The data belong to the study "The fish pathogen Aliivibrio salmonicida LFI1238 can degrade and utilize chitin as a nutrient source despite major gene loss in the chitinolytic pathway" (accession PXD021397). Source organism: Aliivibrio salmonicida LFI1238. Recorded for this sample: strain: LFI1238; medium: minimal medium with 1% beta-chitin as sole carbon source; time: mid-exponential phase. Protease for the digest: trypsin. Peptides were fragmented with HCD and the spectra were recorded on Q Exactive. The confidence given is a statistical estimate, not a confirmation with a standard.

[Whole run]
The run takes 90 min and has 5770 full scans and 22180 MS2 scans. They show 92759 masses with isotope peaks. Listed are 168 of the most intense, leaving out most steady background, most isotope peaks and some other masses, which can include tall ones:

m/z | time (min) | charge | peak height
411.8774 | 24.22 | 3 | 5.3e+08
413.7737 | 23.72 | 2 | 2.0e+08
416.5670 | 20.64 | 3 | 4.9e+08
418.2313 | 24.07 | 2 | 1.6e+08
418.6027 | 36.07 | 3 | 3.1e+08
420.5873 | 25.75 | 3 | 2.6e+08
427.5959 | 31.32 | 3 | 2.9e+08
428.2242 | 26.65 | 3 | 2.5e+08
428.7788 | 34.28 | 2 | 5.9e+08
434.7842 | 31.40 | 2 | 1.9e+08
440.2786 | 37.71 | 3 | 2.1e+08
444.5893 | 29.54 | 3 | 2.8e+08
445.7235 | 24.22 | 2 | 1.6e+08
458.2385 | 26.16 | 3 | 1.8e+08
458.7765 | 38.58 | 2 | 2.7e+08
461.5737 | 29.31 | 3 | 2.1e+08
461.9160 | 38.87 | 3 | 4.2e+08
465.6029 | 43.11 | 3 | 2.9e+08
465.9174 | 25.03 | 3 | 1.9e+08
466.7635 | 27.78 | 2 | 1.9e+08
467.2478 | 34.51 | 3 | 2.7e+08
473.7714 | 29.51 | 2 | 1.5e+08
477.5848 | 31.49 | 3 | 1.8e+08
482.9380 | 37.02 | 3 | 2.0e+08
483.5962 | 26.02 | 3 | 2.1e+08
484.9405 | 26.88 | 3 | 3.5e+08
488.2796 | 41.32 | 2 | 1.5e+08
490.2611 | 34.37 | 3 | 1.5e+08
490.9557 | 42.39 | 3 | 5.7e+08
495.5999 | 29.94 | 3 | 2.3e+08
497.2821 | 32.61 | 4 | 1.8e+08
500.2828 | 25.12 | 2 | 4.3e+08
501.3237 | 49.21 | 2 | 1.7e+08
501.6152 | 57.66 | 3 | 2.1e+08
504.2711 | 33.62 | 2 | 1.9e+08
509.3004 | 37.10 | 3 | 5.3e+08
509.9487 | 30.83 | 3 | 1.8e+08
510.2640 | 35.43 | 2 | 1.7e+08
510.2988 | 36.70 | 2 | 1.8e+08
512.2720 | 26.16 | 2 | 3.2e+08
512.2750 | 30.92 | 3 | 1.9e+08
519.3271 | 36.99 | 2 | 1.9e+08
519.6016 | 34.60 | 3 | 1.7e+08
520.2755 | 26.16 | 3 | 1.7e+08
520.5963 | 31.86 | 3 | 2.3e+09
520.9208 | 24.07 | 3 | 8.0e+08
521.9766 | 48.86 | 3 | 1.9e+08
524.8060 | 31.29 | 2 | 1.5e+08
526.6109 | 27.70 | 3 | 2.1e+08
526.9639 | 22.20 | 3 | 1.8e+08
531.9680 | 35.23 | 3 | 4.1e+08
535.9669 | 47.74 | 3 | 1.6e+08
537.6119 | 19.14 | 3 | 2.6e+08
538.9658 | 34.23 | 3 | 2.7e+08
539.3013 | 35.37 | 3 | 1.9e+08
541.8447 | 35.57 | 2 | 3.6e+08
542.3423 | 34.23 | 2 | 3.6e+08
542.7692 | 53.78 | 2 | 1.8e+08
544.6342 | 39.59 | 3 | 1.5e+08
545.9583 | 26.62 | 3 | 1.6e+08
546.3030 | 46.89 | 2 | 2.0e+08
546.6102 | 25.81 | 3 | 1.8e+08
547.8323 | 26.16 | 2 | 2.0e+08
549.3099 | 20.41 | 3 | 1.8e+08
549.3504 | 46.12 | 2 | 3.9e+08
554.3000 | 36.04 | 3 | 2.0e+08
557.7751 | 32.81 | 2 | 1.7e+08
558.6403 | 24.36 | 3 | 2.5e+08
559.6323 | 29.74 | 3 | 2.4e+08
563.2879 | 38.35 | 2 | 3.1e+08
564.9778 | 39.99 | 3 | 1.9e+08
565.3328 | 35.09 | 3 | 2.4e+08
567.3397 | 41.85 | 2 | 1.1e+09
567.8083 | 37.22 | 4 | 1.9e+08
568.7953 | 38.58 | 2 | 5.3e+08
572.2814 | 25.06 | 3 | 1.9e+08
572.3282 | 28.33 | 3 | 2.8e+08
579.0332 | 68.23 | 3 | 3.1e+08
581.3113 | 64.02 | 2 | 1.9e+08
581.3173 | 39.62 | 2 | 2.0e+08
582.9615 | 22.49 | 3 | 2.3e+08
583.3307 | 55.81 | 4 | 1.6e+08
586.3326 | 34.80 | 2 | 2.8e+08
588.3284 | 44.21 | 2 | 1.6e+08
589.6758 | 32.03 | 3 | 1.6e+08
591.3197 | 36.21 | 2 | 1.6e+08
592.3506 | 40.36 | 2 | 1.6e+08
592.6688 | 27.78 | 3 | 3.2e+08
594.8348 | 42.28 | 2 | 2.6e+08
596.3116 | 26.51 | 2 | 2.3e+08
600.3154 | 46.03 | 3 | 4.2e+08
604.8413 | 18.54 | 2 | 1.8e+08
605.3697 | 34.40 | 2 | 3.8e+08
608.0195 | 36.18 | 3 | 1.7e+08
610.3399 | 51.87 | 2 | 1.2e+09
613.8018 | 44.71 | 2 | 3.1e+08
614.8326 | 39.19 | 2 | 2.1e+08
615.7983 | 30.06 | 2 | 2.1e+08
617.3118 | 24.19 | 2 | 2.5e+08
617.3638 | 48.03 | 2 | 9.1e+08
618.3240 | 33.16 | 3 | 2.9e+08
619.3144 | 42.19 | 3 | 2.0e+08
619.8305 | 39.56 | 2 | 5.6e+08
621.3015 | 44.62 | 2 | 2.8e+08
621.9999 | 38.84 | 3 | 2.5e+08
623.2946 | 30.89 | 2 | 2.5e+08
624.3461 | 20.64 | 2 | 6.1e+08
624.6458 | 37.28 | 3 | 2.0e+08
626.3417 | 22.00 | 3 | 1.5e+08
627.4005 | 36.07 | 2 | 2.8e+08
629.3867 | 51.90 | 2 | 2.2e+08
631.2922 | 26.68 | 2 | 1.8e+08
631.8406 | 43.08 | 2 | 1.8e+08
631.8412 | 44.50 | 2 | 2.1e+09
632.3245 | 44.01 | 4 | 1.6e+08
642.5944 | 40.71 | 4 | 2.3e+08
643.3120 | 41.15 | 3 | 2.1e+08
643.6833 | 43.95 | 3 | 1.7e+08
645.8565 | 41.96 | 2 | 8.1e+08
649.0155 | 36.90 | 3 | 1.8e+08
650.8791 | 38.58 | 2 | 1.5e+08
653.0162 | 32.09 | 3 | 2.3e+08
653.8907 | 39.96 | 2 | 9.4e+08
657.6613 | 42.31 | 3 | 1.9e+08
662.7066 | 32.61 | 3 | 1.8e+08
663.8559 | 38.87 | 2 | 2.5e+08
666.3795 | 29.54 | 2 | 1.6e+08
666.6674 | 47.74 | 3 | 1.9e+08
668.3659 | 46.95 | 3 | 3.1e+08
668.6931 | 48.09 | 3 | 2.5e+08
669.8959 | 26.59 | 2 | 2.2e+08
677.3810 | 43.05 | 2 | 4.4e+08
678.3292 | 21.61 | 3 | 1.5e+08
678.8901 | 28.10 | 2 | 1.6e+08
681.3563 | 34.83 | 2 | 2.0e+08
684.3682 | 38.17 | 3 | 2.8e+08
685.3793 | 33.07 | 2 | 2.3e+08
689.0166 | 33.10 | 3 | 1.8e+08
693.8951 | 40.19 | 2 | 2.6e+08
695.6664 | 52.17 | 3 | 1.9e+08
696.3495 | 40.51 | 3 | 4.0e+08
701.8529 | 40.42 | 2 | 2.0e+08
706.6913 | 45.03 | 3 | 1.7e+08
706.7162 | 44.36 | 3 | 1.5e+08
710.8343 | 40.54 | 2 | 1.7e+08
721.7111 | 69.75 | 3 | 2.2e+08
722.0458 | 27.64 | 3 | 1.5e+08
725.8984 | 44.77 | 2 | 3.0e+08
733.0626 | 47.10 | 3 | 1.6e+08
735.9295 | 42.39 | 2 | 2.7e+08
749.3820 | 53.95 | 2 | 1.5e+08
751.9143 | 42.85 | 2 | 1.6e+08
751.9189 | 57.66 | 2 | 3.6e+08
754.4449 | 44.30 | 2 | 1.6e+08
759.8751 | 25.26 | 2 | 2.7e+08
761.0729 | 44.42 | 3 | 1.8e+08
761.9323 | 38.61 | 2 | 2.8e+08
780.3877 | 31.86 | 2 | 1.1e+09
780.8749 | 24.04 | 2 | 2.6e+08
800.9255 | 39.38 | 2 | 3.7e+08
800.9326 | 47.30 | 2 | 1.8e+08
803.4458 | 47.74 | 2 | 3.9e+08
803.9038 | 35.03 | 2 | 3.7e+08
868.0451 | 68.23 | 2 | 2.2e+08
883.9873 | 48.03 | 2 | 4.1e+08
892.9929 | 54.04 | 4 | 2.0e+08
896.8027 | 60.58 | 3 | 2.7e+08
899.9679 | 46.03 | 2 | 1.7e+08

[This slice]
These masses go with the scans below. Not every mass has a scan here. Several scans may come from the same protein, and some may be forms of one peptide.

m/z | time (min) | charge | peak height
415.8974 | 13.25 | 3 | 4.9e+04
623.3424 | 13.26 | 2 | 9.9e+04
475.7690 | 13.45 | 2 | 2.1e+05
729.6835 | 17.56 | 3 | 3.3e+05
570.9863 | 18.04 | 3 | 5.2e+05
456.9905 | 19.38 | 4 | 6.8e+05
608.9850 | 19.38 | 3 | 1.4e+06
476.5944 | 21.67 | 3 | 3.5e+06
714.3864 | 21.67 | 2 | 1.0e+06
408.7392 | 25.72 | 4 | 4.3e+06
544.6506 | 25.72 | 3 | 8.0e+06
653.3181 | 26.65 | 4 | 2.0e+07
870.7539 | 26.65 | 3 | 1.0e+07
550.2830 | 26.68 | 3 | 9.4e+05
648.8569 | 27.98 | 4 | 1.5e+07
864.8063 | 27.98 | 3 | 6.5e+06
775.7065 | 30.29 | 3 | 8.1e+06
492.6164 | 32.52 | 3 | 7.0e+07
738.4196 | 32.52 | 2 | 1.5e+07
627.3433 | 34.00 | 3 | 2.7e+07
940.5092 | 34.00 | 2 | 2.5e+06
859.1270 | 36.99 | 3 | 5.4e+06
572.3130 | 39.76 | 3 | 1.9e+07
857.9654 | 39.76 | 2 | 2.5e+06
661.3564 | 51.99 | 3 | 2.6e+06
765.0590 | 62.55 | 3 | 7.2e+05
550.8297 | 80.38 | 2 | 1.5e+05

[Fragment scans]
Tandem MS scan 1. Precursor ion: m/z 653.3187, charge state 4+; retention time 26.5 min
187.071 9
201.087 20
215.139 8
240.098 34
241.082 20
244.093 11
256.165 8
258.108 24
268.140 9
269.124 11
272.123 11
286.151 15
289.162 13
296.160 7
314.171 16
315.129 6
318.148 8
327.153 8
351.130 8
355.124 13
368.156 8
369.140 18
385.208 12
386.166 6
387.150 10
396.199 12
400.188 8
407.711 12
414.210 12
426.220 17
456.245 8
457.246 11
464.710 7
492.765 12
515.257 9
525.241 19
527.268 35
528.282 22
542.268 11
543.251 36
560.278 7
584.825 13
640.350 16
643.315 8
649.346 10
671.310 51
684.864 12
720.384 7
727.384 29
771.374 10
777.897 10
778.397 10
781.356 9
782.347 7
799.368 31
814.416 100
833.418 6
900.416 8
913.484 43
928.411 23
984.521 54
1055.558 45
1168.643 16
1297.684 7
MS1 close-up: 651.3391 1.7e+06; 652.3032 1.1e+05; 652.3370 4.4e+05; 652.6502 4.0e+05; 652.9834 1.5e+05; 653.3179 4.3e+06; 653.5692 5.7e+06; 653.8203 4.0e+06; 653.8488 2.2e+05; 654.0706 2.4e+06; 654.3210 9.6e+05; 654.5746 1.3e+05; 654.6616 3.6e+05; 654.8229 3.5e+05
Rank 1: ERQEQQEQDAAELAAVSSITHNR (very strong, 99%)
Protein: DNA-directed RNA polymerase subunit omega (rpoZ, B6EPJ3)
Assigned peaks: y2+ = 289.162, y3+ = 426.220, y4+ = 527.268, y5+ = 640.350, y6+ = 727.384, y7+ = 814.416, y7++ = 407.711, y8+ = 913.484, y8++ = 457.246, y9+ = 984.521, y9++ = 492.765, y10+ = 1055.558, y10++ = 528.282, y11+ = 1168.643, y11++ = 584.825, y12+ = 1297.684, y12++ = 649.346, y13++ = 684.864, y14++ = 720.384, y15++ = 777.897, b2+ = 286.151, b3+ = 414.210, b4+ = 543.251, b5+ = 671.310, b6+ = 799.368, b6++ = 400.188, b7+ = 928.411, b7++ = 464.710, y16-NH3++ = 833.418, b2-H2O+ = 268.140, b2-NH3+ = 269.124, b3-H2O+ = 396.199, b4-H2O+ = 525.241, b5-H2O++ = 327.153, b6-H2O+ = 781.356, b6-NH3+ = 782.347, a4+ = 515.257, a5+ = 643.315, a6+ = 771.374, a7+ = 900.416, internal-DA = 187.071, internal-AE = 201.087, internal-IT = 215.139, internal-QE-H2O = 240.098, internal-QD = 244.093, internal-LAA = 256.165, internal-QE = 258.108, internal-AAE = 272.123, internal-AEL-H2O = 296.160, internal-AEL = 314.171, internal-QDA = 315.129, internal-QEQ-H2O = 368.156, internal-AAEL = 385.208, internal-QEQ = 386.166, internal-DAAE = 387.150, internal-RQEQ = 542.268, y15++ 13C = 778.397

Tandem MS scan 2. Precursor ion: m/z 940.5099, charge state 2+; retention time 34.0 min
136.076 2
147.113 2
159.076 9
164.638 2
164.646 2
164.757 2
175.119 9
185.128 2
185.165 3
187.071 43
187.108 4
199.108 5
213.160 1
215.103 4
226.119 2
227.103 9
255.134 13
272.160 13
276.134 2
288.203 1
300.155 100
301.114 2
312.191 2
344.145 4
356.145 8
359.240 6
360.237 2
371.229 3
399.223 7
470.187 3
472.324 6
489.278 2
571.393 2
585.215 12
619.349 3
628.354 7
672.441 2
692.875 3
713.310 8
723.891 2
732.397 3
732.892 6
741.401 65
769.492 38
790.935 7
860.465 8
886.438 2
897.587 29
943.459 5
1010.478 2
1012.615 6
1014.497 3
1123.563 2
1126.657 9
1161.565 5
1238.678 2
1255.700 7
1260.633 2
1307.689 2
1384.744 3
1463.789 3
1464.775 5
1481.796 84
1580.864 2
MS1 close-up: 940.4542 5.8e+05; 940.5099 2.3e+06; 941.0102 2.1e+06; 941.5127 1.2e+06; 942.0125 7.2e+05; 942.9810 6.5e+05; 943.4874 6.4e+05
Rank 1: DALVPEENDKPTVIALR (very strong, 99%)
Protein: DNA-directed RNA polymerase subunit omega (rpoZ, B6EPJ3)
Assigned peaks: y1+ = 175.119, y2+ = 288.203, y3+ = 359.240, y4+ = 472.324, y5+ = 571.393, y6+ = 672.441, y7+ = 769.492, y8+ = 897.587, y9+ = 1012.615, y10+ = 1126.657, y11+ = 1255.700, y11++ = 628.354, y12+ = 1384.744, y12++ = 692.875, y13+ = 1481.796, y13++ = 741.401, y14+ = 1580.864, y14++ = 790.935, b2+ = 187.071, b3+ = 300.155, b4+ = 399.223, y11-NH3+ = 1238.678, y11-H2O++ = 619.349, y13-H2O+ = 1463.789, y13-NH3+ = 1464.775, y13-H2O++ = 732.397, y13-NH3++ = 732.892, a2+ = 159.076, a3+ = 272.160, a4+ = 371.229, internal-AL = 185.128, internal-LV-CO = 185.165, internal-PT = 199.108, internal-LV = 213.160, internal-PE = 227.103, internal-PEE = 356.145, internal-PEEN = 470.187, internal-PEEND = 585.215, internal-PEENDK = 713.310

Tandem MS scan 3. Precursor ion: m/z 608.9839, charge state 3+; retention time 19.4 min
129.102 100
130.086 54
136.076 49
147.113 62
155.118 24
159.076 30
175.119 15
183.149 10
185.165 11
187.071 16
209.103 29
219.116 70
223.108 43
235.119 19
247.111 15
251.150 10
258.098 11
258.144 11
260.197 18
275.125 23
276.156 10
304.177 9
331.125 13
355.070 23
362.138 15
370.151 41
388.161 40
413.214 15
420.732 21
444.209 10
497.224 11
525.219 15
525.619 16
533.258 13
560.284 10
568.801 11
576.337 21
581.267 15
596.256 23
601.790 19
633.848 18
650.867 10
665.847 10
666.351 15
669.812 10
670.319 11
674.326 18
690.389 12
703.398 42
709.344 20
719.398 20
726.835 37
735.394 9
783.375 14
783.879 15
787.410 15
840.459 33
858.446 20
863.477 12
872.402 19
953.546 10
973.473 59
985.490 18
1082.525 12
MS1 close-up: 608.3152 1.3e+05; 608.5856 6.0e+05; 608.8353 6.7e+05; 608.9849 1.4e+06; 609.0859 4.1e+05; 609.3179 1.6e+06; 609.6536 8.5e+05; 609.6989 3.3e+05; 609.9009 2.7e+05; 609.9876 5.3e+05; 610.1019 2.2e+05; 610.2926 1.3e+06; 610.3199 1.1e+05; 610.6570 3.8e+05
Rank 1: SYHHALYLHSENLLK (very strong, 99%)
Protein: Uncharacterized protein (VSAL_I0028, B6ENY1)
Assigned peaks: y1+ = 147.113, y2+ = 260.197, y6+ = 703.398, y7+ = 840.459, y7++ = 420.732, y8+ = 953.546, y11++ = 650.867, y12++ = 719.398, y13+++ = 525.619, b3+ = 388.161, b4+ = 525.219, b5+ = 596.256, b6+ = 709.344, b7+ = 872.402, b8+ = 985.490, b11++ = 669.812, b12++ = 726.835, b13++ = 783.375, y1-H2O+ = 129.102, y1-NH3+ = 130.086, b3-H2O+ = 370.151, a2+ = 223.108, a4+ = 497.224, internal-HA = 209.103, internal-LH = 251.150, internal-HH = 275.125, internal-SEN = 331.125, internal-SENL = 444.209, imm(Y) = 136.076, b11++ 13C = 670.319, b13++ 13C = 783.879

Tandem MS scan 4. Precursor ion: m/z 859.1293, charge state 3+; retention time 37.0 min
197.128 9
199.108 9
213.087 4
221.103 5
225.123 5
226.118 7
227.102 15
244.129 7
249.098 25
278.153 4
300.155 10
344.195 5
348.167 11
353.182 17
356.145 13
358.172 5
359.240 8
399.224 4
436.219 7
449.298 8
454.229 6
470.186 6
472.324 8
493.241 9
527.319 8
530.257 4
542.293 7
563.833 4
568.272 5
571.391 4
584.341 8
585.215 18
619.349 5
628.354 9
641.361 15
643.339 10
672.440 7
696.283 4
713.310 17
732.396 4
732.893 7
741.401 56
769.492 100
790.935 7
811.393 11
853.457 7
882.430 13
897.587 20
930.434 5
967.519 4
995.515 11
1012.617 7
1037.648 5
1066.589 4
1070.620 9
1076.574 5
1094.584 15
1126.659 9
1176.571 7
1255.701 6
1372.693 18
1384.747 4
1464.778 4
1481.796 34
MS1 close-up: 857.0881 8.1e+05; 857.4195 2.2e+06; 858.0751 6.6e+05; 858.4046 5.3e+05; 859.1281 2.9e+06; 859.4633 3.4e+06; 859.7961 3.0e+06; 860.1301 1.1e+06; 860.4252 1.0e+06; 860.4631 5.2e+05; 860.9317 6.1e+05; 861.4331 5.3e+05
Compared with scan 2, this peptide measures about 695.36 Da heavier. The peaks in common include that scan's y9+, y10+, y11+, y11++, y12+, y13+, y13++ and y14++. Moved by the same mass: that scan's b2+ to 882.430 (b9+ here), b3+ to 995.515 (b10+ here), b4+ to 1094.584 (b11+ here).
Rank 1: [-17.0265]-QLQTGGKDALVPEENDKPTVIALR (very strong, 99%)
Protein: DNA-directed RNA polymerase subunit omega (rpoZ, B6EPJ3)
Assigned peaks: y3+ = 359.240, y4+ = 472.324, y5+ = 571.391, y6+ = 672.440, y7+ = 769.492, y8+ = 897.587, y8++ = 449.298, y9+ = 1012.617, y10+ = 1126.659, y10++ = 563.833, y11+ = 1255.701, y11++ = 628.354, y12+ = 1384.747, y13+ = 1481.796, y13++ = 741.401, y14++ = 790.935, b2+ = 225.123, b3+ = 353.182, b4+ = 454.229, b6+ = 568.272, b8+ = 811.393, b9+ = 882.430, b10+ = 995.515, b11+ = 1094.584, y11-H2O++ = 619.349, y13-NH3+ = 1464.778, y13-H2O++ = 732.396, y13-NH3++ = 732.893, b4-H2O+ = 436.219, b5-H2O+ = 493.241, b11-H2O+ = 1076.574, a2+ = 197.128, a10+ = 967.519, a11+ = 1066.589, precursor-NH3+++ = 853.457, internal-PT = 199.108, internal-PE = 227.102, internal-KD = 244.129, internal-DAL = 300.155, internal-TGGK = 344.195, internal-PEE = 356.145, internal-NDK = 358.172, internal-DALV = 399.224, internal-PEEN = 470.186, internal-PEEND = 585.215, internal-PEENDK = 713.310

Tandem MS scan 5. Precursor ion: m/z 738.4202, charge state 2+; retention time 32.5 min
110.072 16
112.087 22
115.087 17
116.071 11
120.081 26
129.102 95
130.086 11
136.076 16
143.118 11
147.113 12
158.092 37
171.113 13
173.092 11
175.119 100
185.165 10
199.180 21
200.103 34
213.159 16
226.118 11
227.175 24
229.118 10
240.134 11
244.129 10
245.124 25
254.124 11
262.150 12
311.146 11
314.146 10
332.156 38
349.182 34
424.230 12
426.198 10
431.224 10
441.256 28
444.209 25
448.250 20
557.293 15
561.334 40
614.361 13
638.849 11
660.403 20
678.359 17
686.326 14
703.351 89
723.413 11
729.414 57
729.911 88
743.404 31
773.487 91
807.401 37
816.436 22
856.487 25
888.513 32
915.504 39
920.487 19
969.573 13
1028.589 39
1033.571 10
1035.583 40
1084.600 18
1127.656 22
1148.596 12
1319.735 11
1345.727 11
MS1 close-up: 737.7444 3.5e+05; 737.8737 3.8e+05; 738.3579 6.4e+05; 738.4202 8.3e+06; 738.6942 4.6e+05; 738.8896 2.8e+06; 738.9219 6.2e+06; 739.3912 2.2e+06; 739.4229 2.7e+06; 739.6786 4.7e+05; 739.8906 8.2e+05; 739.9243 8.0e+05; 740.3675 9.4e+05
Rank 1: IGNRFDLVLVSSR (very strong, 99%)
Protein: DNA-directed RNA polymerase subunit omega (rpoZ, B6EPJ3)
Assigned peaks: y1+ = 175.119, y2+ = 262.150, y3+ = 349.182, y4+ = 448.250, y5+ = 561.334, y6+ = 660.403, y7+ = 773.487, y8+ = 888.513, y9+ = 1035.583, b2+ = 171.113, b4+ = 441.256, b6+ = 703.351, b7+ = 816.436, b8+ = 915.504, b9+ = 1028.589, b10+ = 1127.656, y1-NH3+ = 158.092, y2-NH3+ = 245.124, y3-NH3+ = 332.156, y4-NH3+ = 431.224, y12-NH3+ = 1345.727, b4-NH3+ = 424.230, b6-NH3+ = 686.326, a2+ = 143.118, precursor-H2O++ = 729.414, precursor-NH3++ = 729.911, internal-LV-CO = 185.165, internal-LV = 213.159, internal-DL = 229.118, imm(R-NH3) = 112.087, imm(F) = 120.081
Apparently also in the isolation window: AEKDLIEAIAM[+15.9949]TR (2+), giving b4+ = 444.209, b5+ = 557.293, y6+ = 678.359, y7+ = 807.401, y8+ = 920.487, y9+ = 1033.571, y10+ = 1148.596

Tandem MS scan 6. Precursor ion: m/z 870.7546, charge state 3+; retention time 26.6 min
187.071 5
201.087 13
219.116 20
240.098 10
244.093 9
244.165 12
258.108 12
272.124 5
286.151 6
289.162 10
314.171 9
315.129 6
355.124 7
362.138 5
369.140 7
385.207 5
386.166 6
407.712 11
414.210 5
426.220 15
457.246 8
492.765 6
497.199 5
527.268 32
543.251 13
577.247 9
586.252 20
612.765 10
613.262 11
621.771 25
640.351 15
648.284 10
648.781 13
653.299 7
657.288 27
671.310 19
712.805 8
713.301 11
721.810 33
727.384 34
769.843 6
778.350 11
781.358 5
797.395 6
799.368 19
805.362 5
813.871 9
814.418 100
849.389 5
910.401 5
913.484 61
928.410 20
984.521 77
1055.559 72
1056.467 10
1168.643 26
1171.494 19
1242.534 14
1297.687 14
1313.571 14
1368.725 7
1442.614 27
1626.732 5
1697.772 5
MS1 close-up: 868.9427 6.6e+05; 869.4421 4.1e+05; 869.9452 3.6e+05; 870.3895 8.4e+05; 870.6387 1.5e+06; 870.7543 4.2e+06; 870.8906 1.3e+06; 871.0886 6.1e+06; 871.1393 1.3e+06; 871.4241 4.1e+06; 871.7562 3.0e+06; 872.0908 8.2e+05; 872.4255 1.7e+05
The same neutral mass as scan 1, in a different charge state and at about the same time. Shared peaks include that scan's y7++, y8+, y8++, y9+, y9++, y10+, y11+ and y12+.
Rank 1: ERQEQQEQDAAELAAVSSITHNR (very strong, 99%)
Protein: DNA-directed RNA polymerase subunit omega (rpoZ, B6EPJ3)
Assigned peaks: y2+ = 289.162, y3+ = 426.220, y4+ = 527.268, y5+ = 640.351, y6+ = 727.384, y7+ = 814.418, y7++ = 407.712, y8+ = 913.484, y8++ = 457.246, y9+ = 984.521, y9++ = 492.765, y10+ = 1055.559, y11+ = 1168.643, y12+ = 1297.687, y13+ = 1368.725, b2+ = 286.151, b3+ = 414.210, b4+ = 543.251, b5+ = 671.310, b6+ = 799.368, b7+ = 928.410, b8+ = 1056.467, b9+ = 1171.494, b9++ = 586.252, b10+ = 1242.534, b10++ = 621.771, b11+ = 1313.571, b11++ = 657.288, b12+ = 1442.614, b12++ = 721.810, b13++ = 778.350, b14+ = 1626.732, b14++ = 813.871, b15+ = 1697.772, b15++ = 849.389, y7-NH3+ = 797.395, b5-H2O+ = 653.299, b6-H2O+ = 781.358, b7-H2O+ = 910.401, b9-H2O++ = 577.247, b10-H2O++ = 612.765, b10-NH3++ = 613.262, b11-H2O++ = 648.284, b11-NH3++ = 648.781, b12-H2O++ = 712.805, b12-NH3++ = 713.301, b13-NH3++ = 769.843, b14-NH3++ = 805.362, internal-DA = 187.071, internal-AE = 201.087, internal-QE-H2O = 240.098, internal-QD = 244.093, internal-QE = 258.108, internal-AAE = 272.124, internal-AEL = 314.171, internal-QDA = 315.129, internal-AAEL = 385.207, internal-QEQ = 386.166

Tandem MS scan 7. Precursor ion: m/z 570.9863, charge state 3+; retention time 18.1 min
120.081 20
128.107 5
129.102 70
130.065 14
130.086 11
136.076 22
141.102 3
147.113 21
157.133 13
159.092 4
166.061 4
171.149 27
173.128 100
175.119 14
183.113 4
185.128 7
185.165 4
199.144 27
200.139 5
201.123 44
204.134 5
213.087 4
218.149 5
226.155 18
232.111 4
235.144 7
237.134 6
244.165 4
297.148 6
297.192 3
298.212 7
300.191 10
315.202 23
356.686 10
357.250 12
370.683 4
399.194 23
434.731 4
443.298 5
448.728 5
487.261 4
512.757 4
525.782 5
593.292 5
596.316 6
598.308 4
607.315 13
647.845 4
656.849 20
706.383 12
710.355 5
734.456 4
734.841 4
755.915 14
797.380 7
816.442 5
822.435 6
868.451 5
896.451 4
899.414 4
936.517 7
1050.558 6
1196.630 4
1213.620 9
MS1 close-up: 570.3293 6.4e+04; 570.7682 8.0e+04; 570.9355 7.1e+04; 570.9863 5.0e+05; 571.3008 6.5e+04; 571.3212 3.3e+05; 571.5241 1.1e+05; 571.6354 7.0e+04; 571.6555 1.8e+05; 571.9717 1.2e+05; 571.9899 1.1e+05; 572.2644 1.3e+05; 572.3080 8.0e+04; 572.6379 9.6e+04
Rank 1: SIVVVYNSDKYKPAK (very strong, 99%)
Protein: Uncharacterized protein (VSAL_I2154, B6EIH1)
Assigned peaks: y1+ = 147.113, y2+ = 218.149, y3+ = 315.202, y4+ = 443.298, y6+ = 734.456, y8+ = 936.517, y9+ = 1050.558, y9++ = 525.782, y10+ = 1213.620, y10++ = 607.315, y11++ = 656.849, y12++ = 706.383, y13++ = 755.915, b2+ = 201.123, b3+ = 300.191, y1-H2O+ = 129.102, y1-NH3+ = 130.086, y2-H2O+ = 200.139, y3-H2O+ = 297.192, y10-H2O++ = 598.308, y11-H2O++ = 647.845, b2-H2O+ = 183.113, a2+ = 173.128, internal-VV-CO = 171.149, internal-VV = 199.144, internal-KP = 226.155, internal-VVV = 298.212, imm(Y) = 136.076
Apparently also in the isolation window: HRGQNFGVQTETPKI (3+), giving y3+ = 357.250, b5+ = 593.292, b7+ = 797.380, y7+ = 816.442, b8+ = 896.451

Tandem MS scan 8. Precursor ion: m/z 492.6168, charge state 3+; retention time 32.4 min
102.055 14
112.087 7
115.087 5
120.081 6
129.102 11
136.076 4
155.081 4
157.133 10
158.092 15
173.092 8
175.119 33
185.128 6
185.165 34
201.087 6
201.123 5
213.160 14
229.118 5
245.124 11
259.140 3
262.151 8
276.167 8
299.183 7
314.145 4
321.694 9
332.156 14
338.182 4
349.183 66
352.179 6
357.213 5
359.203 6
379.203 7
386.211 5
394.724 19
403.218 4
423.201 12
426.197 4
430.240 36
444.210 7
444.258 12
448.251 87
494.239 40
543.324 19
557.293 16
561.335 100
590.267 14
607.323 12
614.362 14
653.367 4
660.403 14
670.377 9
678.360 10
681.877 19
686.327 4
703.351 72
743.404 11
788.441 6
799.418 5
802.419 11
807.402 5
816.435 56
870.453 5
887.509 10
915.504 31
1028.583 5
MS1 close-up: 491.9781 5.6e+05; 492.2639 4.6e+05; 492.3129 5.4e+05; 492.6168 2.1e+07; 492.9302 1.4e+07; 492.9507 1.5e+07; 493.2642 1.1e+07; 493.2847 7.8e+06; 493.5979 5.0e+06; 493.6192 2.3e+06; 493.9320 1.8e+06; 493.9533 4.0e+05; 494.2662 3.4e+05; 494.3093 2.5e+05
Same neutral mass as scan 5, at another charge and at about the same time. Recurring here: scan 5's b8+, b9+, y1+, y2+, y3+, y4+, y5+ and y6+.
Rank 1: IGNRFDLVLVSSR (very strong, 99%)
Protein: DNA-directed RNA polymerase subunit omega (rpoZ, B6EPJ3)
Assigned peaks: y1+ = 175.119, y2+ = 262.151, y3+ = 349.183, y4+ = 448.251, y5+ = 561.335, y6+ = 660.403, y11++ = 653.367, y12++ = 681.877, b6+ = 703.351, b6++ = 352.179, b7+ = 816.435, b8+ = 915.504, b9+ = 1028.583, y1-NH3+ = 158.092, y2-NH3+ = 245.124, y3-NH3+ = 332.156, y4-H2O+ = 430.240, y5-H2O+ = 543.324, b6-NH3+ = 686.327, a7+ = 788.441, a8+ = 887.509, internal-LV-CO = 185.165, internal-DL-CO = 201.123, internal-LV = 213.160, internal-DL = 229.118, imm(R-NH3) = 112.087, imm(F) = 120.081
Apparently also in the isolation window: AEKDLIEAIAM[+15.9949]TR (3+), giving b2+ = 201.087, y2+ = 276.167, y3+ = 423.201, b4+ = 444.210, y4+ = 494.239, b5+ = 557.293, y5+ = 607.323, b6+ = 670.377, y6+ = 678.360, b7+ = 799.418, y7+ = 807.402, b8+ = 870.453

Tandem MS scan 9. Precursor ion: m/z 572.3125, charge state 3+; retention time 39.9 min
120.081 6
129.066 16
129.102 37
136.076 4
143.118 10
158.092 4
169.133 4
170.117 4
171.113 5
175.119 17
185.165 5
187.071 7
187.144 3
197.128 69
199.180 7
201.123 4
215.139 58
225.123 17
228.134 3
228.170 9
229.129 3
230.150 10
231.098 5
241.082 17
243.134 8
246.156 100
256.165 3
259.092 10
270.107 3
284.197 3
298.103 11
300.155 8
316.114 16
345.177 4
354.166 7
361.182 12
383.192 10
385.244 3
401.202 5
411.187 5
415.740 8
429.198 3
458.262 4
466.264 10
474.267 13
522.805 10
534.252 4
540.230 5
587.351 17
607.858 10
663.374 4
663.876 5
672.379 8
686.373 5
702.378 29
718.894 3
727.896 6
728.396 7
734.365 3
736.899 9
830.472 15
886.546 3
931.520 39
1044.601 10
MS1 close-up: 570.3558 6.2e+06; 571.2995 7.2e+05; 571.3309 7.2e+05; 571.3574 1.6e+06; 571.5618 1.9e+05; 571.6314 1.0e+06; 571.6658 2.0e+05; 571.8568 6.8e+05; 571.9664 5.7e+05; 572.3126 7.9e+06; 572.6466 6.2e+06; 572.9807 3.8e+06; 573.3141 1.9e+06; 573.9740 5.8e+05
Rank 1: EIEEGLITKDLLDAR (very strong, 99%)
Protein: DNA-directed RNA polymerase subunit omega (rpoZ, B6EPJ3)
Assigned peaks: y1+ = 175.119, y2+ = 246.156, y3+ = 361.182, y4+ = 474.267, y5+ = 587.351, y6+ = 702.378, y7+ = 830.472, y7++ = 415.740, y8+ = 931.520, y8++ = 466.264, y9+ = 1044.601, y9++ = 522.805, y11++ = 607.858, y12++ = 672.379, y13++ = 736.899, b2+ = 243.134, y1-NH3+ = 158.092, y2-NH3+ = 229.129, y12-H2O++ = 663.374, y13-H2O++ = 727.896, b2-H2O+ = 225.123, b3-H2O+ = 354.166, b5-H2O+ = 540.230, a2+ = 215.139, internal-GL-CO = 143.118, internal-GL = 171.113, internal-EG = 187.071, internal-TK = 230.150, internal-EE-CO = 231.098, internal-EE-H2O = 241.082, internal-EE = 259.092, internal-GLI = 284.197, internal-EEG-H2O = 298.103, internal-EGL = 300.155, internal-EEG = 316.114, internal-TKD = 345.177, internal-GLIT = 385.244, internal-IEEG = 429.198, internal-ITKD = 458.262, y12-H2O++ 13C = 663.876, y13-H2O++ 13C = 728.396

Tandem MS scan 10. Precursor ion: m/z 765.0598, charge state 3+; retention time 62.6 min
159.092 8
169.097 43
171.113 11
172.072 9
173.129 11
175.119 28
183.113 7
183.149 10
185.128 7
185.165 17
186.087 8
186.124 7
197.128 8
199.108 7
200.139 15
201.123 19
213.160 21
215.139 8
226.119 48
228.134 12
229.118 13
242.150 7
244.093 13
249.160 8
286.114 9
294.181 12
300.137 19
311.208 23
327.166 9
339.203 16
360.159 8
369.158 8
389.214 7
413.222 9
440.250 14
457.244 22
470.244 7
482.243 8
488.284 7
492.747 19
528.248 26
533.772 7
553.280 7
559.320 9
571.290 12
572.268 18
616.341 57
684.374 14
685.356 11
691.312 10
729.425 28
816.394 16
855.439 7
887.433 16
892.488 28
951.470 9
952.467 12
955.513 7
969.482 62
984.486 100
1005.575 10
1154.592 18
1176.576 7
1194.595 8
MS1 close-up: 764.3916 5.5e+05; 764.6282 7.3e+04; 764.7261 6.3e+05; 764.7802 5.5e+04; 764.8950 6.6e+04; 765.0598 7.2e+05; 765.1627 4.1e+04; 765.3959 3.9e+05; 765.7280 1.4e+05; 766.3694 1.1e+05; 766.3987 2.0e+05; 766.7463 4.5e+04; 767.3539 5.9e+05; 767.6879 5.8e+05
Rank 1: unidentified

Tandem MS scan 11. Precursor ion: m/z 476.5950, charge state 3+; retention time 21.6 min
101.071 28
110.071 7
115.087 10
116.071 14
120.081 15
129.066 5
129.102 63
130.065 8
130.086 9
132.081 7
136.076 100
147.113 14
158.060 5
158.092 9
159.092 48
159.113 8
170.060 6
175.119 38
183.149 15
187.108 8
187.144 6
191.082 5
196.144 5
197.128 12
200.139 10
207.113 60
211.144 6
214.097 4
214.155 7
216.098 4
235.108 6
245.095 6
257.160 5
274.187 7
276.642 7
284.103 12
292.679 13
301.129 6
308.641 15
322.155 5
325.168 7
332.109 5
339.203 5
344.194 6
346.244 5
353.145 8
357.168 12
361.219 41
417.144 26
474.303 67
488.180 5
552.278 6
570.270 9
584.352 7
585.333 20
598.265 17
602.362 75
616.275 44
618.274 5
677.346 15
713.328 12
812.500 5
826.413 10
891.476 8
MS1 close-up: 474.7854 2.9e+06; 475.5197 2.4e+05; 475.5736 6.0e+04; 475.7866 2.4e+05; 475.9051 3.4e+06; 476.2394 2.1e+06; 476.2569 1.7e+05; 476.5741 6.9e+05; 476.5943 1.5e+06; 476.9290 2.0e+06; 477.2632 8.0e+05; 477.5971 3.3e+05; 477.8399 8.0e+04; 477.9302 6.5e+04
Rank 1: KAPM[+15.9949]GDPLQISVR (very strong, 99%)
Protein: Ferrous iron transport protein FeoA (VSAL_I2257, B6EJ16)
Assigned peaks: y1+ = 175.119, y2+ = 274.187, y3+ = 361.219, y4+ = 474.303, y5+ = 602.362, y7+ = 812.500, b2+ = 200.139, b6+ = 616.275, b6++ = 308.641, b7+ = 713.328, b7++ = 357.168, b8+ = 826.413, y1-NH3+ = 158.092, y2-NH3+ = 257.160, y3-NH3+ = 344.194, y5-H2O+ = 584.352, y5-NH3+ = 585.333, y5-H2O++ = 292.679, b6-CH4SO+ = 552.278, b6-H2O+ = 598.265, internal-PLQ = 339.203, internal-PM[+15.9949]GD = 417.144, imm(Q) = 101.071

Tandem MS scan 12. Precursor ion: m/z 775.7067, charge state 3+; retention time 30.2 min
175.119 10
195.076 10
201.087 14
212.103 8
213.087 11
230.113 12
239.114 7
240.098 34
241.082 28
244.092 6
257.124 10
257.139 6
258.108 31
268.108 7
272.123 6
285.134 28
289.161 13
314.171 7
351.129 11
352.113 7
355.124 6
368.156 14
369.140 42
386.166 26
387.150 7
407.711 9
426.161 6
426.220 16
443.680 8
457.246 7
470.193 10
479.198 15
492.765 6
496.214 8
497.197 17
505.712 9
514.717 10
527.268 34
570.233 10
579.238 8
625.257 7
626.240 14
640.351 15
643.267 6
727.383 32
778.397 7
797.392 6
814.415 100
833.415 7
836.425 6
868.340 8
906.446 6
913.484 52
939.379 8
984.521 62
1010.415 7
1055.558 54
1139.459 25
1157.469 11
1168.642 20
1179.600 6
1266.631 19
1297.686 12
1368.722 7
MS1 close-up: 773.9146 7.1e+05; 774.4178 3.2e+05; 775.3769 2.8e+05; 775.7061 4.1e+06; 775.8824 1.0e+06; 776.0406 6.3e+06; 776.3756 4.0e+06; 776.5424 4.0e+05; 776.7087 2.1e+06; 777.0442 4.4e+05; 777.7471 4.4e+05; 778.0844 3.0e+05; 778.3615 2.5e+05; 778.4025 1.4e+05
Against scan 6, the neutral mass is about 285.14 Da lighter. The peaks in common include scan 6's y8+, y8++, y9+, y9++, y10+, y11+, y12+ and y13+. Shifted by that mass: scan 6's b4+ to 258.108 (b2+ here), b5+ to 386.166 (b3+ here), b7+ to 643.267 (b5+ here), b12+ to 1157.469 (b10+ here).
Rank 1: QEQQEQDAAELAAVSSITHNR (very strong, 99%)
Protein: DNA-directed RNA polymerase subunit omega (rpoZ, B6EPJ3)
Assigned peaks: y1+ = 175.119, y2+ = 289.161, y3+ = 426.220, y4+ = 527.268, y5+ = 640.351, y6+ = 727.383, y7+ = 814.415, y7++ = 407.711, y8+ = 913.484, y8++ = 457.246, y9+ = 984.521, y9++ = 492.765, y10+ = 1055.558, y11+ = 1168.642, y12+ = 1297.686, y13+ = 1368.722, y17++ = 906.446, b2+ = 258.108, b3+ = 386.166, b5+ = 643.267, b10+ = 1157.469, y7-NH3+ = 797.392, y16-NH3++ = 833.415, b2-H2O+ = 240.098, b2-NH3+ = 241.082, b3-H2O+ = 368.156, b3-NH3+ = 369.140, b4-H2O+ = 496.214, b4-NH3+ = 497.197, b5-H2O+ = 625.257, b5-NH3+ = 626.240, b7-H2O+ = 868.340, b8-H2O+ = 939.379, b9-H2O+ = 1010.415, b10-H2O+ = 1139.459, a2+ = 230.113, internal-AE = 201.087, internal-TH = 239.114, internal-QD = 244.092, internal-QQ = 257.124, internal-AAE = 272.123, internal-AEL = 314.171, internal-DAAE = 387.150

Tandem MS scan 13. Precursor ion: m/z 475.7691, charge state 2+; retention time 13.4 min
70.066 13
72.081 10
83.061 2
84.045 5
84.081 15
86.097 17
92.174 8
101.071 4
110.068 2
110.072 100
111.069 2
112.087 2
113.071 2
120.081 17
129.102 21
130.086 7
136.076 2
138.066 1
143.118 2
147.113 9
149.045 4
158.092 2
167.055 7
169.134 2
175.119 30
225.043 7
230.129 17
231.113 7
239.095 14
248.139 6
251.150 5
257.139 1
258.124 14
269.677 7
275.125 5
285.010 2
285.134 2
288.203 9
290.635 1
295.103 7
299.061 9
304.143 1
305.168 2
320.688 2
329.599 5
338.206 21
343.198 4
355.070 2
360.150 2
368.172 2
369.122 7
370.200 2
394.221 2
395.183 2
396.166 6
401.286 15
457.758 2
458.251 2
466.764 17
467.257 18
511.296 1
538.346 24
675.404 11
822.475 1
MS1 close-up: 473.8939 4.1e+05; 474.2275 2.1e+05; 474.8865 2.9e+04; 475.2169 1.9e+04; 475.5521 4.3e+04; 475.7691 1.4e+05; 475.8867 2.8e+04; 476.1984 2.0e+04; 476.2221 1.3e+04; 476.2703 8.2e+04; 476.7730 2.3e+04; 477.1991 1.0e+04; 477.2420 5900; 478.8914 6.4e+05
Rank 1: QFHHLIR (very strong, 99%)
Protein: UDP-N-acetylmuramate--L-alanyl-gamma-D-glutamyl-meso-2,6-diaminoheptandioate ligase (mpl, B6EPV4)
Assigned peaks: y1+ = 175.119, y2+ = 288.203, y3+ = 401.286, y4+ = 538.346, y4++ = 269.677, y5+ = 675.404, y5++ = 338.206, y6+ = 822.475, y1-NH3+ = 158.092, b2-H2O+ = 258.124, b3-H2O+ = 395.183, b3-NH3+ = 396.166, a1+ = 101.071, a2+ = 248.139, precursor-H2O++ = 466.764, precursor-NH3++ = 467.257, internal-HL = 251.150, internal-FH-CO = 257.139, internal-HH = 275.125, internal-FH = 285.134, imm(Q-NH3) = 84.045, imm(L/I) = 86.097, imm(H) = 110.072, imm(R-NH3) = 112.087, imm(F) = 120.081

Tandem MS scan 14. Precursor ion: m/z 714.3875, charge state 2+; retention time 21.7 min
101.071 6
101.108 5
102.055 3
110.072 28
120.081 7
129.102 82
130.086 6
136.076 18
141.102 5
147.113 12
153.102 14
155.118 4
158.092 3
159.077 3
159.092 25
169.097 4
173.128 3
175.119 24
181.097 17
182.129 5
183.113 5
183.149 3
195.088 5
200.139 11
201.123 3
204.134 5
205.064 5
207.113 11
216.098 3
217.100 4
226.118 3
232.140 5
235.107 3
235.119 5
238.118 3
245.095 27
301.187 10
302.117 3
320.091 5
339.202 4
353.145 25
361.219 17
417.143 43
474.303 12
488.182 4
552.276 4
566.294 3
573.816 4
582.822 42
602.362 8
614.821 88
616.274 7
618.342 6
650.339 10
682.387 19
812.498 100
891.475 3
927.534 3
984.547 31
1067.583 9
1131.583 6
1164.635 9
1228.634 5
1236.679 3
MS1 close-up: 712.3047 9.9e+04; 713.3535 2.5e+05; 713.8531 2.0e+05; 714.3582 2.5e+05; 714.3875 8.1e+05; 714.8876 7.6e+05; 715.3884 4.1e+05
The same neutral mass as scan 11, at another charge and at about the same time. Shared peaks include scan 11's b2+, b6+, y1+, y3+, y4+, y5+ and y7+.
Rank 1: KAPM[+15.9949]GDPLQISVR (very strong, 99%)
Protein: Ferrous iron transport protein FeoA (VSAL_I2257, B6EJ16)
Assigned peaks: y1+ = 175.119, y3+ = 361.219, y4+ = 474.303, y5+ = 602.362, y7+ = 812.498, y8+ = 927.534, y9+ = 984.547, y10+ = 1131.583, y10++ = 566.294, y11+ = 1228.634, y11++ = 614.821, y12++ = 650.339, b2+ = 200.139, b6+ = 616.274, y1-NH3+ = 158.092, y10-CH4SO+ = 1067.583, y11-CH4SO+ = 1164.635, y11-CH4SO++ = 582.822, y12-CH4SO++ = 618.342, b2-H2O+ = 182.129, b2-NH3+ = 183.113, b6-CH4SO+ = 552.276, a1+ = 101.108, precursor-CH4SO++ = 682.387, internal-PM[+15.9949]G = 302.117, internal-M[+15.9949]GD = 320.091, internal-PLQ = 339.202, internal-PM[+15.9949]GD = 417.143, imm(Q) = 101.071

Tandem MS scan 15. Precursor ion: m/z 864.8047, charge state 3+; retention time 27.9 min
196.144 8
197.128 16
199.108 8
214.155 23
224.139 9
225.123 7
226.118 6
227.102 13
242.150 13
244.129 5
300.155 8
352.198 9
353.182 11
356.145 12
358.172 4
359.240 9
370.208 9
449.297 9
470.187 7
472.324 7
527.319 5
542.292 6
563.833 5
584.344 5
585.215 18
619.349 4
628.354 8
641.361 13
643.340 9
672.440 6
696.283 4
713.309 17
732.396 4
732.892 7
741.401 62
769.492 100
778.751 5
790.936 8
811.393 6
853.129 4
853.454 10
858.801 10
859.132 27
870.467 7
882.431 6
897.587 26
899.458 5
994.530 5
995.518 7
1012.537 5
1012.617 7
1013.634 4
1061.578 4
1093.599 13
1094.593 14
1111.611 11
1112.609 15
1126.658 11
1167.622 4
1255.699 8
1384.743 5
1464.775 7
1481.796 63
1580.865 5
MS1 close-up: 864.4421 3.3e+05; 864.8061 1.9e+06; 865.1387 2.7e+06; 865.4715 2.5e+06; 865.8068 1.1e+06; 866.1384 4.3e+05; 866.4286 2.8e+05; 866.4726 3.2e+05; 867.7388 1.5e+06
Compared with scan 4, this peptide measures about 17.03 Da heavier. The peaks in common include that scan's y10+, y10++, y11+, y11++, y12+, y13+, y13++ and y14++. Moved by the same mass: that scan's b2+ to 242.150, b3+ to 370.208, b9+ to 899.458, b10+ to 1012.537, b11+ to 1111.611.
Rank 1: QLQTGGKDALVPEENDKPTVIALR (very strong, 99%)
Protein: DNA-directed RNA polymerase subunit omega (rpoZ, B6EPJ3)
Assigned peaks: y3+ = 359.240, y4+ = 472.324, y6+ = 672.440, y7+ = 769.492, y8+ = 897.587, y8++ = 449.297, y9+ = 1012.617, y10+ = 1126.658, y10++ = 563.833, y11+ = 1255.699, y11++ = 628.354, y12+ = 1384.743, y13+ = 1481.796, y13++ = 741.401, y14+ = 1580.865, y14++ = 790.936, y20++ = 1061.578, b2+ = 242.150, b3+ = 370.208, b9+ = 899.458, b10+ = 1012.537, b11+ = 1111.611, y11-H2O++ = 619.349, y13-NH3+ = 1464.775, y13-H2O++ = 732.396, y13-NH3++ = 732.892, y22-NH3++ = 1167.622, b2-H2O+ = 224.139, b2-NH3+ = 225.123, b3-H2O+ = 352.198, b3-NH3+ = 353.182, b8-NH3+ = 811.393, b9-NH3+ = 882.431, b10-H2O+ = 994.530, b10-NH3+ = 995.518, b11-H2O+ = 1093.599, b11-NH3+ = 1094.593, a2+ = 214.155, precursor-H2O+++ = 858.801, precursor-NH3+++ = 859.132, internal-VP = 197.128, internal-PT = 199.108, internal-PE = 227.102, internal-KD = 244.129, internal-DAL = 300.155, internal-PEE = 356.145, internal-NDK = 358.172, internal-PEEN = 470.187, internal-PEEND = 585.215, internal-PEENDK = 713.309, b11+ 13C = 1112.609

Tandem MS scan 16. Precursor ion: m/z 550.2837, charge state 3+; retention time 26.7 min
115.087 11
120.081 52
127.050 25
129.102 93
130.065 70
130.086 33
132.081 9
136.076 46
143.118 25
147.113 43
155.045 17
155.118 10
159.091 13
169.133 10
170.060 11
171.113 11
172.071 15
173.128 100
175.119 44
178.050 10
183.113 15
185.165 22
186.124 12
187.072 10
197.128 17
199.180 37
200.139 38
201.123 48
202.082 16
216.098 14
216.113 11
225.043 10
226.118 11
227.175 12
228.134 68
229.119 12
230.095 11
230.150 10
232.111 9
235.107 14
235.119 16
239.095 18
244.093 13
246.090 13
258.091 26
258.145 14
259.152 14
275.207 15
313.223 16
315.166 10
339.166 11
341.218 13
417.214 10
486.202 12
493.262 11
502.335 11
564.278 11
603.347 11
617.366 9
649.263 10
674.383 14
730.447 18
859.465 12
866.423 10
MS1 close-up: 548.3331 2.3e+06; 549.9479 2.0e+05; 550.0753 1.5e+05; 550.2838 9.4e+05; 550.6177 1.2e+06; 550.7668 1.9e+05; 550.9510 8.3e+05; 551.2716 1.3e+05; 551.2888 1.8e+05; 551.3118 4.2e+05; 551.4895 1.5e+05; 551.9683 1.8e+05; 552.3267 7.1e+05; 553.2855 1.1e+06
Rank 1: GNPC[+57.0215]VEYVLDKNLK (strong, 90%)
Protein: UDP-N-acetylmuramate--L-alanyl-gamma-D-glutamyl-meso-2,6-diaminoheptandioate ligase (mpl, B6EPV4)
Assigned peaks: y1+ = 147.113, y4+ = 502.335, y5+ = 617.366, y6+ = 730.447, y12+++ = 493.262, b2+ = 172.071, y1-H2O+ = 129.102, y1-NH3+ = 130.086, b2-NH3+ = 155.045, imm(Y) = 136.076

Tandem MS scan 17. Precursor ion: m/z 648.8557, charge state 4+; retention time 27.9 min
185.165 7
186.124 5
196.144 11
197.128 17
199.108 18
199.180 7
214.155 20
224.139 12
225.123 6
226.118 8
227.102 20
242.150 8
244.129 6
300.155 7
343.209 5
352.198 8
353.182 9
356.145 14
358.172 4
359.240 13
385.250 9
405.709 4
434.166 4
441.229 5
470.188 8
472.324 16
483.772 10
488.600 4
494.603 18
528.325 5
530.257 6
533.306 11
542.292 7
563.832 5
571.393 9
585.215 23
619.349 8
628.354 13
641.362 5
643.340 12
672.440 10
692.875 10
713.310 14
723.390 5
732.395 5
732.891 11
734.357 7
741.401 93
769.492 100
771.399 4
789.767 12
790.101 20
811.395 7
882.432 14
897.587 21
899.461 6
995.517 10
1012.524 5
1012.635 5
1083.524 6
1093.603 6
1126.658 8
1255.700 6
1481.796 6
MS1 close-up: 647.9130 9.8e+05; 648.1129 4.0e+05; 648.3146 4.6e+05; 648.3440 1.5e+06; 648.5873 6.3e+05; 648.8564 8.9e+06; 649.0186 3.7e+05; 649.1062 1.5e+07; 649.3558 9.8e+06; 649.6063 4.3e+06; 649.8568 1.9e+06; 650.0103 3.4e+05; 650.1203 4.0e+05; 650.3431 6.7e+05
The same neutral mass as scan 15, at another charge and at about the same time. Shared peaks include scan 15's y7+, y8+, y10+, y10++, y11+, y11++, y13+ and y13++.
Rank 1: QLQTGGKDALVPEENDKPTVIALR (very strong, 99%)
Protein: DNA-directed RNA polymerase subunit omega (rpoZ, B6EPJ3)
Assigned peaks: y3+ = 359.240, y4+ = 472.324, y5+ = 571.393, y6+ = 672.440, y7+ = 769.492, y7++ = 385.250, y8+ = 897.587, y10+ = 1126.658, y10++ = 563.832, y11+ = 1255.700, y11++ = 628.354, y12++ = 692.875, y13+ = 1481.796, y13++ = 741.401, y13+++ = 494.603, b2+ = 242.150, b9+ = 899.461, y11-H2O++ = 619.349, y13-H2O++ = 732.395, y13-NH3++ = 732.891, b2-H2O+ = 224.139, b2-NH3+ = 225.123, b3-H2O+ = 352.198, b3-NH3+ = 353.182, b8-NH3+ = 811.395, b8-H2O++ = 405.709, b9-NH3+ = 882.432, b9-H2O++ = 441.229, b10-NH3+ = 995.517, b11-H2O+ = 1093.603, a2+ = 214.155, internal-GK = 186.124, internal-VP = 197.128, internal-PT = 199.108, internal-PE = 227.102, internal-KD = 244.129, internal-DAL = 300.155, internal-PEE = 356.145, internal-NDK = 358.172, internal-PEEN = 470.188, internal-PEEND = 585.215, internal-PEENDK = 713.310

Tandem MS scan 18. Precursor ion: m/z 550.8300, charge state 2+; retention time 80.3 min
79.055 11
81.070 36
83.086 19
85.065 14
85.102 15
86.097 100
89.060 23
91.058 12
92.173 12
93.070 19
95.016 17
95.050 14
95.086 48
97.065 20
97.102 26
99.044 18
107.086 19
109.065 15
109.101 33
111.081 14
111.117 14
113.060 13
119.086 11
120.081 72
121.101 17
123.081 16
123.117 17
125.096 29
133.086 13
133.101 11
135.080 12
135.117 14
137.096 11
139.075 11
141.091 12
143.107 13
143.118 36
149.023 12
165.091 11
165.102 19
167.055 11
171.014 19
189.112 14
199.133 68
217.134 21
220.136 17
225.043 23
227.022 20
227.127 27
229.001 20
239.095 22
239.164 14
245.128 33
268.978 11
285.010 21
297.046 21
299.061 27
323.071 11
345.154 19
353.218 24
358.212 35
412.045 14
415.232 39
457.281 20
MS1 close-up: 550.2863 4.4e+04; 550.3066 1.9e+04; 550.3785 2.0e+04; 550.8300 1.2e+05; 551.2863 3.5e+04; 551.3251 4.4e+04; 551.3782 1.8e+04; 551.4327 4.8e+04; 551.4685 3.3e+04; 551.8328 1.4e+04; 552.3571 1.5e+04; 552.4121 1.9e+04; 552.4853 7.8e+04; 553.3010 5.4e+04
Rank 1: AADARTKLVR (weak, 60%)
Protein: Cytochrome c-552 (nrfA, B6EH98), if the peptide is right
Assigned peaks: imm(L/I) = 86.097

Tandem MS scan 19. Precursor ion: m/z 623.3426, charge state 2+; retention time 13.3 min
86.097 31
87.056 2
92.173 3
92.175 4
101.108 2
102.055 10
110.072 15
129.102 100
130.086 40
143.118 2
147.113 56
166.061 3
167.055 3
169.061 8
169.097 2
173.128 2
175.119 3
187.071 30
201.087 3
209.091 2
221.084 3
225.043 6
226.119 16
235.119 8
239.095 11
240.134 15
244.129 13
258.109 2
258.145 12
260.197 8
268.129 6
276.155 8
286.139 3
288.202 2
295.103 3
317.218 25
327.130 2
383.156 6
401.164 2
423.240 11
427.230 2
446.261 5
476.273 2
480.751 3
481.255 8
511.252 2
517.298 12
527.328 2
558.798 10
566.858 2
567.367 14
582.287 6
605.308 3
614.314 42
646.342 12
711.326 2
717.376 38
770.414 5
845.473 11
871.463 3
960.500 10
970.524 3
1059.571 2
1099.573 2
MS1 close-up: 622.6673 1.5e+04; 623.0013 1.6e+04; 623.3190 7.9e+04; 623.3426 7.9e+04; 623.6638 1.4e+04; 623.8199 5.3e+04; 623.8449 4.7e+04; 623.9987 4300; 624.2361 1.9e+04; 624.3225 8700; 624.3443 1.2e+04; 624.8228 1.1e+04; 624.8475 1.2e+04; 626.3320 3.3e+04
Rank 1: ARVTVQDTVEK (very strong, 99%)
Protein: DNA-directed RNA polymerase subunit omega (rpoZ, B6EPJ3)
Assigned peaks: y1+ = 147.113, y2+ = 276.155, y4+ = 476.273, b5+ = 527.328, b7+ = 770.414, b8+ = 871.463, b9+ = 970.524, b10+ = 1099.573, y1-H2O+ = 129.102, y1-NH3+ = 130.086, y2-H2O+ = 258.145, b8-H2O++ = 427.230, imm(K) = 101.108, imm(E) = 102.055
Apparently also in the isolation window: EGVDKAEAEGLK (2+), giving b2+ = 187.071, y2+ = 260.197, b3+ = 286.139, y3+ = 317.218, b4+ = 401.164, y4+ = 446.261, y5+ = 517.298, y6+ = 646.342, y7+ = 717.376, y8+ = 845.473, y9+ = 960.500, y10+ = 1059.571

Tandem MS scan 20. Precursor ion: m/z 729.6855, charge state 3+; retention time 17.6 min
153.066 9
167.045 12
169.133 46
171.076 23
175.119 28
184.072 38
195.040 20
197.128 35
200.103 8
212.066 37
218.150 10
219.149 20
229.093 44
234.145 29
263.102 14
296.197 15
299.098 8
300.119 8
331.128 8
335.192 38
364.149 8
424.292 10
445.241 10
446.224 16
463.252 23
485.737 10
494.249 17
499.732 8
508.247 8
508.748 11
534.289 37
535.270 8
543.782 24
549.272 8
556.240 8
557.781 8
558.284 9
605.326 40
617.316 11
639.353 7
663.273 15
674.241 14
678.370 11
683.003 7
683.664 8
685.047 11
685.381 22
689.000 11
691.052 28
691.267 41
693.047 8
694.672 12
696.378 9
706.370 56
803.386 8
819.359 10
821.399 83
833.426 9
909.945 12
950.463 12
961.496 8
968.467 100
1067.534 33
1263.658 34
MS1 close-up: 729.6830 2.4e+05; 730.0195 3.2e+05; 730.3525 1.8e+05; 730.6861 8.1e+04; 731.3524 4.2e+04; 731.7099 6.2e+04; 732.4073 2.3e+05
Rank 1: no reliable match

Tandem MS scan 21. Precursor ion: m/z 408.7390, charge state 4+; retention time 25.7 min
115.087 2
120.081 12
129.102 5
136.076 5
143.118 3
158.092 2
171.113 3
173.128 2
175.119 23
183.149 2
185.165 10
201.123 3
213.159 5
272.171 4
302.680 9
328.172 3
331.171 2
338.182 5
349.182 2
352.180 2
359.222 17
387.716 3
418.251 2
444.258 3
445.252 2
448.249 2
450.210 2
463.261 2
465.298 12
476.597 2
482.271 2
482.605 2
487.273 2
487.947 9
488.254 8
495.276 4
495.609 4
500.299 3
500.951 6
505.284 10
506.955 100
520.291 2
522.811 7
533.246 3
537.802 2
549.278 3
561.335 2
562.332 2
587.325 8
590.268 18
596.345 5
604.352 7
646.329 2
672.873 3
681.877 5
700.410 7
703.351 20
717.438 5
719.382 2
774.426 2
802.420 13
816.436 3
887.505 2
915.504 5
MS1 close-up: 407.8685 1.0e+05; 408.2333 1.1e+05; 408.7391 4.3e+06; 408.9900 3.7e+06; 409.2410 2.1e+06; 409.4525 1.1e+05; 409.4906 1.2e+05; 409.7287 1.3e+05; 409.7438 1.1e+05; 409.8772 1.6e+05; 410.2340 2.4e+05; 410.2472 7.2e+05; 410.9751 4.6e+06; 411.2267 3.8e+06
Against scan 8, the neutral mass is about 156.10 Da heavier. Recurring here: that scan's b6+, b6++, b7+, b8+ and y1+. Shifted by that mass: scan 8's y2+ to 418.251 (y3+ here), y3+ to 505.284 (y4+ here), y4+ to 604.352 (y5+ here), y5+ to 717.438 (y6+ here).
Rank 1: IGNRFDLVLVSSRR (very strong, 99%)
Protein: DNA-directed RNA polymerase subunit omega (rpoZ, B6EPJ3)
Assigned peaks: y1+ = 175.119, y3+ = 418.251, y4+ = 505.284, y5+ = 604.352, y5++ = 302.680, y6+ = 717.438, y6++ = 359.222, y8++ = 465.298, y9++ = 522.811, y10++ = 596.345, y12+++ = 487.947, y13+++ = 506.955, b2+ = 171.113, b6+ = 703.351, b6++ = 352.180, b7+ = 816.436, b8+ = 915.504, y1-NH3+ = 158.092, y4-H2O+ = 487.273, y4-NH3+ = 488.254, y5-NH3+ = 587.325, y6-NH3+ = 700.410, a2+ = 143.118, a8+ = 887.505, internal-LV-CO = 185.165, internal-LV = 213.159, internal-GNR = 328.172, internal-SSR = 331.171, internal-NRFD = 533.246, imm(F) = 120.081

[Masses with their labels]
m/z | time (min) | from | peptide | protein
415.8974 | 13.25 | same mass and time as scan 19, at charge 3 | ARVTVQDTVEK | rpoZ
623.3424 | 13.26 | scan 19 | ARVTVQDTVEK | rpoZ
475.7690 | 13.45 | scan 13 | QFHHLIR | mpl
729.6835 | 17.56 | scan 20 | unknown | -
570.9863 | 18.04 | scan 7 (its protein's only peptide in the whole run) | SIVVVYNSDKYKPAK | Uncharacterized protein (B6EIH1) (rests on one peptide)
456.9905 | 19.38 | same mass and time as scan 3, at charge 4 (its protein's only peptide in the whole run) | SYHHALYLHSENLLK | Uncharacterized protein (B6ENY1) (rests on one peptide)
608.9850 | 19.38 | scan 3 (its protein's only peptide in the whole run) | SYHHALYLHSENLLK | Uncharacterized protein (B6ENY1) (rests on one peptide)
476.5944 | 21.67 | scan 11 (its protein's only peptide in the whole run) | KAPM[+15.9949]GDPLQISVR | Ferrous iron transport protein FeoA (B6EJ16) (rests on one peptide)
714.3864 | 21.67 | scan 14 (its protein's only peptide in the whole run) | KAPM[+15.9949]GDPLQISVR | Ferrous iron transport protein FeoA (B6EJ16) (rests on one peptide)
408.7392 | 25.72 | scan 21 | IGNRFDLVLVSSRR | rpoZ
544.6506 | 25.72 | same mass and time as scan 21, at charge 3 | IGNRFDLVLVSSRR | rpoZ
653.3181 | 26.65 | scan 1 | ERQEQQEQDAAELAAVSSITHNR | rpoZ
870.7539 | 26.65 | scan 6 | ERQEQQEQDAAELAAVSSITHNR | rpoZ
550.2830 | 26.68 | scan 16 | GNPC[+57.0215]VEYVLDKNLK | mpl
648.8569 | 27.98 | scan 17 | QLQTGGKDALVPEENDKPTVIALR | rpoZ
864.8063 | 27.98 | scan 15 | QLQTGGKDALVPEENDKPTVIALR | rpoZ
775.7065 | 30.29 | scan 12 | QEQQEQDAAELAAVSSITHNR | rpoZ
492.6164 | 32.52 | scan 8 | IGNRFDLVLVSSR | rpoZ
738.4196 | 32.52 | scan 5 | IGNRFDLVLVSSR | rpoZ
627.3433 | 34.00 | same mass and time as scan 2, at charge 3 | DALVPEENDKPTVIALR | rpoZ
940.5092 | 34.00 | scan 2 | DALVPEENDKPTVIALR | rpoZ
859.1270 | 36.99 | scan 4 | [-17.0265]-QLQTGGKDALVPEENDKPTVIALR | rpoZ
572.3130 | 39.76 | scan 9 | EIEEGLITKDLLDAR | rpoZ
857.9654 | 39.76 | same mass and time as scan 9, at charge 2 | EIEEGLITKDLLDAR | rpoZ
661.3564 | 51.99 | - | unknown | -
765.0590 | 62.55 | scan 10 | unknown | -
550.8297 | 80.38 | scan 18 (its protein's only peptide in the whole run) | AADARTKLVR (uncertain) | nrfA, if the peptide is right (rests on one peptide)

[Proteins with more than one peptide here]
- Scans 1, 2, 4, 5, 6, 8, 9, 12, 15, 17, 19 and 21: 8 peptides of DNA-directed RNA polymerase subunit omega (rpoZ, B6EPJ3). These scans cover residues 2-26 and 29-90 of its 90 residues.
- Scans 13 and 16: 2 peptides of UDP-N-acetylmuramate--L-alanyl-gamma-D-glutamyl-meso-2,6-diaminoheptandioate ligase (mpl, B6EPV4). These scans cover residues 74-87 and 203-209 of its 453 residues.